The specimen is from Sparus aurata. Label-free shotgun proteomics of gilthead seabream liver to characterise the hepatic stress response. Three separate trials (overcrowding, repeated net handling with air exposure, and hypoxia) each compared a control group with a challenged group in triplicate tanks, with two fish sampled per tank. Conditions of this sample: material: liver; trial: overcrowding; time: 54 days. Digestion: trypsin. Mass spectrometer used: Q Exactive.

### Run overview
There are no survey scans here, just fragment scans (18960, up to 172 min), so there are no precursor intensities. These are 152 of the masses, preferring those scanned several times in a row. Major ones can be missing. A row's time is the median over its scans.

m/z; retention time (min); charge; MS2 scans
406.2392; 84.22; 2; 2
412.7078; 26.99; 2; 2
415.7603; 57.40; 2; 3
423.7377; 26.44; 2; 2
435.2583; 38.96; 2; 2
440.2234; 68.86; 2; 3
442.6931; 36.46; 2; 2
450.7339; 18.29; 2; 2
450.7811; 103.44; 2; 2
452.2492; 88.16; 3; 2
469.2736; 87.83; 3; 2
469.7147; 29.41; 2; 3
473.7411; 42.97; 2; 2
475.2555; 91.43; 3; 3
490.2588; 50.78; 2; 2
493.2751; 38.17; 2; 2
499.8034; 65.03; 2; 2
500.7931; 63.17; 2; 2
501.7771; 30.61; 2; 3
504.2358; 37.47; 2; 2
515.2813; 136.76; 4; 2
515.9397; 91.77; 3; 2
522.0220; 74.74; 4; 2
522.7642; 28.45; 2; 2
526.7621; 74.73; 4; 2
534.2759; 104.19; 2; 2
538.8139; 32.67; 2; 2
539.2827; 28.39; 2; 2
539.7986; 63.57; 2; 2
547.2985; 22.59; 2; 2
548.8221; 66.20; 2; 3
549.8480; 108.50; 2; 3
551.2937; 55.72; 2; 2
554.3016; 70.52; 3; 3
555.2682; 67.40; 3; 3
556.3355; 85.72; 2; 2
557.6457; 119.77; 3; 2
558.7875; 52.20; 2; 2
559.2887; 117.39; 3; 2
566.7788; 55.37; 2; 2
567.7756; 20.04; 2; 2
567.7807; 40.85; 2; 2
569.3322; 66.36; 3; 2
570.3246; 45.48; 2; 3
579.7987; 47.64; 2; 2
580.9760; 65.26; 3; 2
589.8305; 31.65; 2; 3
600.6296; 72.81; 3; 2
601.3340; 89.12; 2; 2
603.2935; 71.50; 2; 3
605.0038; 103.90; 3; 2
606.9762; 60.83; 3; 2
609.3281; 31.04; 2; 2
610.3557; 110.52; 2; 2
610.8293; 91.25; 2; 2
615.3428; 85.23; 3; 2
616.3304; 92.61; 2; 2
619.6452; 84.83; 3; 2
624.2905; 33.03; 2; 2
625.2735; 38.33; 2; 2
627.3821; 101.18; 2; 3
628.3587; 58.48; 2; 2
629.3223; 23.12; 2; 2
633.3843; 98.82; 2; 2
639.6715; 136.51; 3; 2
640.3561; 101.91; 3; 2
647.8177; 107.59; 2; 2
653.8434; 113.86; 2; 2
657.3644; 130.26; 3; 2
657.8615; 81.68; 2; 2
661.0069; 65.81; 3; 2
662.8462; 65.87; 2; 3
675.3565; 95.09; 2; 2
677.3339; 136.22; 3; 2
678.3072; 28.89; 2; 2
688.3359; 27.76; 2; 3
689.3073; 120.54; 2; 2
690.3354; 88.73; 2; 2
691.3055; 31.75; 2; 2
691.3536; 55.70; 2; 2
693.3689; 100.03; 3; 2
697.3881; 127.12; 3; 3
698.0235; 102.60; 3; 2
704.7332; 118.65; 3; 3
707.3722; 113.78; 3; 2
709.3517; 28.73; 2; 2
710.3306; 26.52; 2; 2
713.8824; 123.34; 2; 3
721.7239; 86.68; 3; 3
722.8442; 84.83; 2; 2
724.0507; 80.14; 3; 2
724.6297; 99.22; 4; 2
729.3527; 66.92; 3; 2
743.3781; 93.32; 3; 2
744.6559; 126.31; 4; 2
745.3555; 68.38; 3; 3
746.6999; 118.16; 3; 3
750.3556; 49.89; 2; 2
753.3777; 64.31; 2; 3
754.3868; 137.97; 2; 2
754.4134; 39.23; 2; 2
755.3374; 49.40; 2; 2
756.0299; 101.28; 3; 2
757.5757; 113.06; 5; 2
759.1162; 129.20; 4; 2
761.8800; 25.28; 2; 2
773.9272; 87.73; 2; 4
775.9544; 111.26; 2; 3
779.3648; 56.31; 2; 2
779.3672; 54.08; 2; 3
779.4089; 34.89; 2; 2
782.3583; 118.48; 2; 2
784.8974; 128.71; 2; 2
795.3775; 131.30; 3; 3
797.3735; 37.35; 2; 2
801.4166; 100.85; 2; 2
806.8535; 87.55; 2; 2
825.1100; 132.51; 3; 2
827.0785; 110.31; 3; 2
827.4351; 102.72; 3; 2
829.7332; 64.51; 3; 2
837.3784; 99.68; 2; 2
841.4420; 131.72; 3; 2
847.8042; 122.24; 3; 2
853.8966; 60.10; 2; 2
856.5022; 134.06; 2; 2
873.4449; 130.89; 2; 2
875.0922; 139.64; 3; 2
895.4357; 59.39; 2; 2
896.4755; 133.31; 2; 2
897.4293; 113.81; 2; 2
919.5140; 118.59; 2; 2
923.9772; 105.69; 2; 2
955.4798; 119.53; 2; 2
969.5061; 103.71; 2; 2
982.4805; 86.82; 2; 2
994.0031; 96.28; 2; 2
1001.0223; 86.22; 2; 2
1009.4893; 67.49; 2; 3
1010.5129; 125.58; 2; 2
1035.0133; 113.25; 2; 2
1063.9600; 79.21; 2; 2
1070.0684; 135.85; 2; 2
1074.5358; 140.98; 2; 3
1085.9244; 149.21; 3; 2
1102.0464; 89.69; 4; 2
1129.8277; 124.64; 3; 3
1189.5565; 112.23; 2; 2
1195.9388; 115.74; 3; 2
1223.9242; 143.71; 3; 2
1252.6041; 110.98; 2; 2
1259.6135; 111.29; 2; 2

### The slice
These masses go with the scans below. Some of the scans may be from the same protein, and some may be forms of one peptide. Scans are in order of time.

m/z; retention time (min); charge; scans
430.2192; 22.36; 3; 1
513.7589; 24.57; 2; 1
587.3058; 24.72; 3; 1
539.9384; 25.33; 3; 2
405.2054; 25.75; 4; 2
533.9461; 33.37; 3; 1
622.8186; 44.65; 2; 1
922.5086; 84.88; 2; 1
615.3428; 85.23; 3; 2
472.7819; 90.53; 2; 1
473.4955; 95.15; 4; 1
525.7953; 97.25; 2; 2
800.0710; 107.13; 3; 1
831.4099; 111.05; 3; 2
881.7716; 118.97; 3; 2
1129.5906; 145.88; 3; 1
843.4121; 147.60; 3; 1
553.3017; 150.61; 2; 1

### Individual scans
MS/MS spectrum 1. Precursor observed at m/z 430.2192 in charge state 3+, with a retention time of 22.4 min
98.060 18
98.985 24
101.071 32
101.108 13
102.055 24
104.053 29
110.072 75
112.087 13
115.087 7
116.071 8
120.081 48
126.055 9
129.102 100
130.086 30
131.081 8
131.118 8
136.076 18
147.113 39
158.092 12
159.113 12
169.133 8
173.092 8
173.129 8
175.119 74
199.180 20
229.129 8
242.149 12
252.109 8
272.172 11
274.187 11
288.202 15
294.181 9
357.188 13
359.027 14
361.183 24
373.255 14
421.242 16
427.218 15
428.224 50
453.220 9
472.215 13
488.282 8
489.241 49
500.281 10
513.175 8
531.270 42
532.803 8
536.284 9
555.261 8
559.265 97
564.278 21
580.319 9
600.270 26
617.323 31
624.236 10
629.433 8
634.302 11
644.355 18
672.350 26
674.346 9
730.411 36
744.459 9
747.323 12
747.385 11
Assigned peaks: Q immonium (101.071), E immonium (102.055), M immonium (104.053), R-NH3 immonium (112.087), y1-NH3 (158.092), y1 (175.119), b3 (357.188), y3 (361.183), b4 (428.224), y4-NH3 (472.215), y4 (489.241), a5 (531.270), b5 (559.265), y5-NH3 (600.270), a6 (644.355), b6 (672.350)
Candidate: RAEAMLQQADR
Assignment confidence: 0.99

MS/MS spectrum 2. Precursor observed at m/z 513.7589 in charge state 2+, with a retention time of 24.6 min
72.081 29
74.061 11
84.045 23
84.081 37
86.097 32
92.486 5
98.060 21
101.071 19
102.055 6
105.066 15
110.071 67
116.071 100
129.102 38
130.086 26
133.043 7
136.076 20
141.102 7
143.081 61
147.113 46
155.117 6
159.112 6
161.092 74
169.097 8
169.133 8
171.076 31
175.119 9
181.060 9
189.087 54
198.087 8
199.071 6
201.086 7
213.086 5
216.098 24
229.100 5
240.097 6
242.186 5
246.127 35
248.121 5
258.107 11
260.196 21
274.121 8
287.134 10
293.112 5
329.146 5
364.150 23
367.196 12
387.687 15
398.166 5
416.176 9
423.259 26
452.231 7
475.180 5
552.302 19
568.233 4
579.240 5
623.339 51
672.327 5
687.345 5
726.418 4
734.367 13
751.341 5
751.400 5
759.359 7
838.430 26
Assigned peaks: T immonium (74.061), E-H2O immonium (84.045), K-NH3 immonium (84.081), L/I immonium (86.097), Q immonium (101.071), E immonium (102.055), y1-H2O (129.102), y1-NH3 (130.086), Y immonium (136.076), y1 (147.113), a2 (161.092), b2-H2O (171.076), b2 (189.087), y2-H2O (242.186), a3 (248.121), b3-H2O (258.107), y2 (260.196), internal SQA (287.134), internal QAE (329.146), internal AEY (364.150), y6-H2O(2+) (367.196), internal SQAE (416.176), y3 (423.259), y4 (552.302), y5 (623.339), y6-NH3 (734.367), y6 (751.400), y7 (838.430)
Candidate: STSQAEYLK
Assignment confidence: 0.99

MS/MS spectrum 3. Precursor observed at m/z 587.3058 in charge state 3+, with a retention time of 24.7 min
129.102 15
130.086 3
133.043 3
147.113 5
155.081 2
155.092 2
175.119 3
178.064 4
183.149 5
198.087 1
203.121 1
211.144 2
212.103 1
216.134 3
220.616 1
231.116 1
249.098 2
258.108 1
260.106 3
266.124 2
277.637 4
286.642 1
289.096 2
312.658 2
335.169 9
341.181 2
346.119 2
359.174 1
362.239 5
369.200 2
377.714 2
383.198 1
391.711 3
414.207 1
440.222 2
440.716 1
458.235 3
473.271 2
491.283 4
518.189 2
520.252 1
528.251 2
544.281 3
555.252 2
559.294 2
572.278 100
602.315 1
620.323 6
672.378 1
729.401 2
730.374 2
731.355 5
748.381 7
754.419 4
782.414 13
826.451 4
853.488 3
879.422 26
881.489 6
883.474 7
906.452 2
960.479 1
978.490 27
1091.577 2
Assigned peaks: y1-H2O (129.102), y1-NH3 (130.086), y1 (147.113), internal PL-CO (183.149), internal VM-CO (203.121), internal PL (211.144), internal NP (212.103), internal SK (216.134), b4-H2O(2+) (220.616), internal VM (231.116), internal QE (258.108), internal MQ (260.106), b5-H2O(2+) (277.637), b5(2+) (286.642), b6(2+) (335.169), internal VMQ (359.174), y3 (362.239), b7-NH3(2+) (383.198), b7(2+) (391.711), b4 (458.235), y4-H2O (473.271), y4 (491.283), internal MQEE (518.189), a5 (544.281), b5-NH3 (555.252), b5 (572.278), y5-H2O (602.315), y5 (620.323), y6-H2O (730.374), y6-NH3 (731.355), y6 (748.381), a7 (754.419), b7 (782.414), a8 (853.488), y7 (879.422), b8 (881.489), y8-H2O (960.479), y8 (978.490), y9 (1091.577)
Candidate: REATNPLVMQEESKK
Assignment confidence: 0.99

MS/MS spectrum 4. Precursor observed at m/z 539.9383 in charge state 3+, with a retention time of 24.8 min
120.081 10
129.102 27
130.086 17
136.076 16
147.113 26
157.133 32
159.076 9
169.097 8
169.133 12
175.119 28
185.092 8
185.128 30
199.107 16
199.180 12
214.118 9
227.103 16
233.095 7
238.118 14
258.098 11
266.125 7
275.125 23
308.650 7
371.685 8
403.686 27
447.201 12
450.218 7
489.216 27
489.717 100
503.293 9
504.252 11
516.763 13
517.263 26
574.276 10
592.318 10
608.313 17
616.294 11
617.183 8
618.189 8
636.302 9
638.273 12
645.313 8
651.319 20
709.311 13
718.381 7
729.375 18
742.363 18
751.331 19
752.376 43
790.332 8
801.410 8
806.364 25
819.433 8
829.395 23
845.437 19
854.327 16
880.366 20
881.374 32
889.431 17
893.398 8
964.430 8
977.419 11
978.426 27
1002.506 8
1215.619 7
Assigned peaks: F immonium (120.081), y1 (175.119), b2 (275.125), b5(2+) (308.650), y4 (504.252), y10(2+) (608.313), b5 (616.294), y5 (651.319), b6 (729.375), y7 (889.431), y8 (1002.506), y10 (1215.619)
Candidate: HHQVNIHTFNQSR
Assignment confidence: 0.99

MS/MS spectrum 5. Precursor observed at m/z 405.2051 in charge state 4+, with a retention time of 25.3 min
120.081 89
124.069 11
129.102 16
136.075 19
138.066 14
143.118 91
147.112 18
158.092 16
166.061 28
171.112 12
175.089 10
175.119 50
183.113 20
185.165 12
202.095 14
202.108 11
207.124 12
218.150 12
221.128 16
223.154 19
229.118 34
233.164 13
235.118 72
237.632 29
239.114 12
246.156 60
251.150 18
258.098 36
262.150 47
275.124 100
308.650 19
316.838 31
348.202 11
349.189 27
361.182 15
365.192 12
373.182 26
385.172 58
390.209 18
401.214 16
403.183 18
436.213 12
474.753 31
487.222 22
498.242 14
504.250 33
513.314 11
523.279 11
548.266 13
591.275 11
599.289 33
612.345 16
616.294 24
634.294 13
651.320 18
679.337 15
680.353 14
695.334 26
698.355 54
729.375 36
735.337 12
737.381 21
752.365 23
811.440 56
Same neutral mass as scan 4, at another charge and at about the same time. The peaks in common include that scan's b2, b5, b5(2+), b6, y1, y4 and y5.
Assigned peaks: F immonium (120.081), b2(2+) (138.066), y1-NH3 (158.092), y1 (175.119), b3(2+) (202.095), internal IH-CO (223.154), internal HT (239.114), internal IH (251.150), y2 (262.150), b2 (275.124), b5(2+) (308.650), b6(2+) (365.192), y3-NH3 (373.182), b3-H2O (385.172), y3 (390.209), b3 (403.183), y7-H2O(2+) (436.213), y4-NH3 (487.222), y4 (504.250), b5 (616.294), y5-NH3 (634.294), y5 (651.320), b6 (729.375), y6-NH3 (735.337), y6 (752.365)
Candidate: HHQVNIHTFNQSR
Assignment confidence: 0.99
Looks chimeric with: GIPHLVTHDAR (3+), giving b2 (171.112), y2 (246.156), y3 (361.182), y4 (498.242), y5 (599.289), y6 (698.355), y7 (811.440)

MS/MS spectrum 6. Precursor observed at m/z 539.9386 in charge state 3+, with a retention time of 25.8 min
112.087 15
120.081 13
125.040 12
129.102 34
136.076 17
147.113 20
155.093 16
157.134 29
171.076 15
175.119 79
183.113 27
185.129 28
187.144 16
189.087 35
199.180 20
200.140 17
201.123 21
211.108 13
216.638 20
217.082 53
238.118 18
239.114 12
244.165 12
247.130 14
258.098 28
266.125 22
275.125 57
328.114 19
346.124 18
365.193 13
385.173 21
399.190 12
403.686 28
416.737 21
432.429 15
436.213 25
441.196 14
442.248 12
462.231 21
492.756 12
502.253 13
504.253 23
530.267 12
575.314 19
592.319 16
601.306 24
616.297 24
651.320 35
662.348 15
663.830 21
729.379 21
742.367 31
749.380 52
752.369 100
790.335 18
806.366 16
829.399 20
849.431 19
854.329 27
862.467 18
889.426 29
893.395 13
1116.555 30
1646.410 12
The same precursor as scan 4. Recurring here: that scan's b2, b5, b6, y1, y4, y5 and y7.
Assigned peaks: R-NH3 immonium (112.087), F immonium (120.081), y1 (175.119), a2 (247.130), b2 (275.125), b6(2+) (365.193), b3-H2O (385.173), y7-H2O(2+) (436.213), y8-H2O(2+) (492.756), b4 (502.253), y4 (504.253), b5 (616.297), y5 (651.320), y11-NH3(2+) (663.830), b6 (729.379), y6 (752.369), y7 (889.426), y9 (1116.555)
Candidate: HHQVNIHTFNQSR
Assignment confidence: 0.99

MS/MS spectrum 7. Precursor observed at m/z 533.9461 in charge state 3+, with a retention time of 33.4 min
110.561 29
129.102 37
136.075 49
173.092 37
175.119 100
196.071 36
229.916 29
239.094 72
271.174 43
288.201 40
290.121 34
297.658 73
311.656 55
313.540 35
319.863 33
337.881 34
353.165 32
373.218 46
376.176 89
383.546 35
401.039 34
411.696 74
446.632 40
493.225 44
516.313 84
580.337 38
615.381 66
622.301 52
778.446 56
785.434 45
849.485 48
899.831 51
Assigned peaks: Y immonium (136.075), y1 (175.119), y2-NH3 (271.174), y2 (288.201), b5(2+) (311.656), b6(2+) (376.176), b7(2+) (411.696), b8(2+) (493.225), y4 (516.313), y5 (615.381), b5 (622.301), y6 (778.446), y7 (849.485)
Candidate: AQREHEAYVEVLR
Assignment confidence: 0.99

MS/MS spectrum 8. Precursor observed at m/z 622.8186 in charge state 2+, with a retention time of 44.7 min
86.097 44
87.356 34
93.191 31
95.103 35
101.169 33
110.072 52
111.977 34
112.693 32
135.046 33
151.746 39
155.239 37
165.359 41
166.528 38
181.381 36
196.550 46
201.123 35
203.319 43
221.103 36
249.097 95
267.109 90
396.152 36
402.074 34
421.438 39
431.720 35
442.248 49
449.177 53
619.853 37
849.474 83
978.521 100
Assigned peaks: L/I immonium (86.097), H immonium (110.072), b2-H2O (249.097), b2 (267.109), b3 (396.152), b4-H2O (449.177), y7 (849.474), y8 (978.521)
Candidate: EHEAYVEVLR
Assignment confidence: 0.60

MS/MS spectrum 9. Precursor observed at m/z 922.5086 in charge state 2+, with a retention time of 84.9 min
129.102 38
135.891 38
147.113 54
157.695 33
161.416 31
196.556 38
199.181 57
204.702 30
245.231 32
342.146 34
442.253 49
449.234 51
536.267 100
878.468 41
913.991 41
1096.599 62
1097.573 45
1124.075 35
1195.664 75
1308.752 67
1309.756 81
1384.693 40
Assigned peaks: y1-H2O (129.102), y1 (147.113), a2 (199.181), y4 (449.234), y5 (536.267), parent-NH3(2+) (913.991), b9 (1096.599), b10 (1195.664), b11 (1308.752), b11+i (1309.756)
Candidate: IIVDELRQEVISTNSK
Assignment confidence: 0.90

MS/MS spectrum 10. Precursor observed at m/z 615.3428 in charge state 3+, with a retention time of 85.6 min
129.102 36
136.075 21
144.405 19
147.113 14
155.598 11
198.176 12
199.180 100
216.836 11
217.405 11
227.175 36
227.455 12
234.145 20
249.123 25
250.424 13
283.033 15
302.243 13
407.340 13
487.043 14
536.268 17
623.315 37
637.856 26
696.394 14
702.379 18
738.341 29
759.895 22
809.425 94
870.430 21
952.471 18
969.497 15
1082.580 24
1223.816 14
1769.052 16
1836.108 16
Assigned peaks: y1-H2O (129.102), y1 (147.113), a2 (199.180), b2 (227.175), y2 (234.145), y5 (536.268), y11(2+) (637.856), y12(2+) (702.379), y13(2+) (759.895), y14(2+) (809.425)
Candidate: IIVDELRQEVISTNSK
Assignment confidence: 0.90

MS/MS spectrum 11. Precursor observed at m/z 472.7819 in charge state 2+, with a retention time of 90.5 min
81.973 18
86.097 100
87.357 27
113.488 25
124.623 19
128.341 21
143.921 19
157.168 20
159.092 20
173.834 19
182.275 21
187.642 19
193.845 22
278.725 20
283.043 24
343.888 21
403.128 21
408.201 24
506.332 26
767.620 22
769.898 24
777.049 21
Assigned peaks: L/I immonium (86.097), y4 (506.332)
Candidate: [Gln->pyro-Glu]-QAKQVFLK
Assignment confidence: 0.60

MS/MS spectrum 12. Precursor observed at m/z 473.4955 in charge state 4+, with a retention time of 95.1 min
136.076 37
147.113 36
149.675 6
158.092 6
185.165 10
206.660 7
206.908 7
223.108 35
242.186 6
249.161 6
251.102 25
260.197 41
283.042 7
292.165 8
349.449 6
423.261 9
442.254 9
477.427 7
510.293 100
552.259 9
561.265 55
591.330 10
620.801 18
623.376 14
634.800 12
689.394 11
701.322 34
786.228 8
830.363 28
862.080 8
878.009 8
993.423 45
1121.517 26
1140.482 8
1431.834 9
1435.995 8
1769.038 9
Assigned peaks: Y immonium (136.076), y1 (147.113), internal SY-CO (223.108), y2-H2O (242.186), internal SY (251.102), y2 (260.197), b2 (292.165), y3 (423.261), y4 (510.293), b10-H2O(2+) (552.259), b10(2+) (561.265), y5 (623.376), b11(2+) (634.800), b10 (1121.517)
Candidate: KYEGGREVSDFISYLK
Assignment confidence: 0.90

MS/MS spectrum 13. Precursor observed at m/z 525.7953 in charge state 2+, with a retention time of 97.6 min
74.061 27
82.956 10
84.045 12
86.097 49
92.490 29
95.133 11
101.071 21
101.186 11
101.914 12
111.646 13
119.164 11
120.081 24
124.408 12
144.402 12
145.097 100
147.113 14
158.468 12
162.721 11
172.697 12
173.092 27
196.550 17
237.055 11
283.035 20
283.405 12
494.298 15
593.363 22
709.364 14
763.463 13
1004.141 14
Assigned peaks: a1 (74.061), L/I immonium (86.097), F immonium (120.081), a2 (145.097), y1 (147.113), b2 (173.092), y4 (494.298), y5 (593.363), y7 (763.463)
Candidate: TADGIVSFLK
Assignment confidence: 0.99

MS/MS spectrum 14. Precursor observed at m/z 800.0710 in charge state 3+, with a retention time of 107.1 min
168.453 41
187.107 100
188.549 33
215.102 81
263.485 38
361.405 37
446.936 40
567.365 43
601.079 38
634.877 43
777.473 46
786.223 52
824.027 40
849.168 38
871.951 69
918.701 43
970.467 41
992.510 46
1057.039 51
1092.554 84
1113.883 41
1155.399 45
Assigned peaks: a2 (187.107), b2 (215.102), b16(2+) (871.951), y17(2+) (992.510), y18(2+) (1057.039), y19(2+) (1092.554)
Candidate: DVAEEIGSYRPVIEALHEQSR
Assignment confidence: 0.60

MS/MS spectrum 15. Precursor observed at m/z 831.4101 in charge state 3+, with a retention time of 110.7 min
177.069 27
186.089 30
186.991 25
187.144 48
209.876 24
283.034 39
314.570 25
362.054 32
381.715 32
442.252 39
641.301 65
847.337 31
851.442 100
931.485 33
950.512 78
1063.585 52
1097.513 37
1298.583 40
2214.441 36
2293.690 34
Assigned peaks: b6 (641.301), b8 (851.442), b9 (950.512), b10 (1063.585), y9 (1097.513), y11 (1298.583)
Candidate: AFHADVPLVLMNSFNTDEDTKK
Assignment confidence: 0.90

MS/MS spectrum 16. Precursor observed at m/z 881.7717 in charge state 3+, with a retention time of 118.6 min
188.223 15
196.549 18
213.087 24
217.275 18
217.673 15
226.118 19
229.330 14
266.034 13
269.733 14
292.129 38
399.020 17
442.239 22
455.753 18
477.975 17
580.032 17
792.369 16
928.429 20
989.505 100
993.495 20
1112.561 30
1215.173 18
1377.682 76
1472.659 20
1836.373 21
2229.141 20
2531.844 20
Assigned peaks: y9 (989.505), b9 (993.495), b20(2+) (1112.561), y12 (1377.682)
Candidate: GHNGWVTQIATTPQYPDMILSASR
Assignment confidence: 0.60

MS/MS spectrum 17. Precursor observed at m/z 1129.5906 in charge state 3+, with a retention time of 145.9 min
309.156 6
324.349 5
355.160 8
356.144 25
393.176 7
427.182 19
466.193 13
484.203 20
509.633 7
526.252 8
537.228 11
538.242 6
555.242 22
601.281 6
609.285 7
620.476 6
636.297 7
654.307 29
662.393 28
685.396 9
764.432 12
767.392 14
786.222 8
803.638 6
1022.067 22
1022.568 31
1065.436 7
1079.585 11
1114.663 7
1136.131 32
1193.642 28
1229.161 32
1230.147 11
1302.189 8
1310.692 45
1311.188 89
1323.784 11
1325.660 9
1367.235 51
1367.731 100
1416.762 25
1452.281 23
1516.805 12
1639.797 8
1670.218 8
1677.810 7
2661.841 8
Assigned peaks: b4 (355.160), internal PEE (356.144), internal PEEA (427.182), b5-H2O (466.193), b5 (484.203), internal PEEAV (526.252), b6-H2O (537.228), b6 (555.242), b7-H2O (636.297), b7 (654.307), y11(2+) (662.393), y6 (685.396), b8 (767.392), y17(2+) (1022.067), y17(2+)+i (1022.568), y18(2+) (1079.585), y19(2+) (1136.131), y20(2+) (1193.642), y21(2+) (1229.161), y22-NH3(2+) (1302.189), y22(2+) (1310.692), y22(2+)+i (1311.188), y11 (1323.784), y23(2+) (1367.235), y23(2+)+i (1367.731), y24(2+) (1416.762), y25(2+) (1452.281), y26(2+) (1516.805)
Candidate: AGPEEAVIYADIDLQYLSDIRQQIPITAQR
Assignment confidence: 0.90

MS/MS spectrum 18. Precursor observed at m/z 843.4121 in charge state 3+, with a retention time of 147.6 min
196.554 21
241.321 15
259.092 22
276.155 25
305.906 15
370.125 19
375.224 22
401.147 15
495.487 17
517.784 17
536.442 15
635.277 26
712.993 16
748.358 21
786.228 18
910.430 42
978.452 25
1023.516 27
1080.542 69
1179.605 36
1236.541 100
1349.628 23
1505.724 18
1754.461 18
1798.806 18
Assigned peaks: internal EE (259.092), y2 (276.155), y3 (375.224), b5 (635.277), b6 (748.358), y7 (910.430), b8 (978.452), y8 (1023.516), y9 (1080.542), y10 (1179.605), b10 (1236.541), b11 (1349.628), b13 (1505.724)
Candidate: FRSEDITEEELVGLMEQFVEK
Assignment confidence: 0.99

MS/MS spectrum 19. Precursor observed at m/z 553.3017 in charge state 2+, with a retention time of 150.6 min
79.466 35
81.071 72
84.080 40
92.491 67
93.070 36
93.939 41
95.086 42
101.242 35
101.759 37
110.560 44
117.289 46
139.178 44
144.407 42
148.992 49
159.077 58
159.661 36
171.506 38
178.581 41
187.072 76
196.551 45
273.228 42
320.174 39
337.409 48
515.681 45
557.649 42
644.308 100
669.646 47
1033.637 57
Assigned peaks: no assignments
Candidate: not identified

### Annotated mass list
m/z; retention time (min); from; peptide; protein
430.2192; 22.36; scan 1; RAEAMLQQADR; PLS3
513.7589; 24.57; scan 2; STSQAEYLK; PDIA3
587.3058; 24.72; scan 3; REATNPLVMQEESKK; PDIA3
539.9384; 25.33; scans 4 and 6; HHQVNIHTFNQSR; UGP2
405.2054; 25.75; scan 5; HHQVNIHTFNQSR; UGP2
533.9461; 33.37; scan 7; AQREHEAYVEVLR; DDAH1
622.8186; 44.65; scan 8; EHEAYVEVLR (uncertain); DDAH1, if the peptide is right
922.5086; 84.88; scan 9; IIVDELRQEVISTNSK; RACK1
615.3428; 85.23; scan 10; IIVDELRQEVISTNSK; RACK1
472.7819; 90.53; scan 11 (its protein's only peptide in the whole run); [Gln->pyro-Glu]-QAKQVFLK (uncertain); ccdc30, if the peptide is right (rests on one peptide)
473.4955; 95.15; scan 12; KYEGGREVSDFISYLK; PDIA3
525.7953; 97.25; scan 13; TADGIVSFLK; PDIA3
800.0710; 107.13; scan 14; DVAEEIGSYRPVIEALHEQSR (uncertain); SPTBN1, if the peptide is right
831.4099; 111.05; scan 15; AFHADVPLVLMNSFNTDEDTKK; UGP2
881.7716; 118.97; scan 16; GHNGWVTQIATTPQYPDMILSASR (uncertain); RACK1, if the peptide is right
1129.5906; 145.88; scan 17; AGPEEAVIYADIDLQYLSDIRQQIPITAQR; NIT2
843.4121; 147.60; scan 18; FRSEDITEEELVGLMEQFVEK; carbonyl reductase (NADPH) (K7P680)
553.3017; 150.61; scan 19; unassigned; -

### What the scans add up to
- Scans 2, 3, 12 and 13: 4 peptides of Protein disulfide-isomerase (PDIA3, A0A671XUZ4). These scans cover residues 113-122, 158-166 and 459-489 of its 504 residues.
- Scans 4, 5, 6 and 15: 2 peptides of UTP--glucose-1-phosphate uridylyltransferase (UGP2, A0A671WT44). These scans cover residues 150-171 and 178-190 of its 506 residues.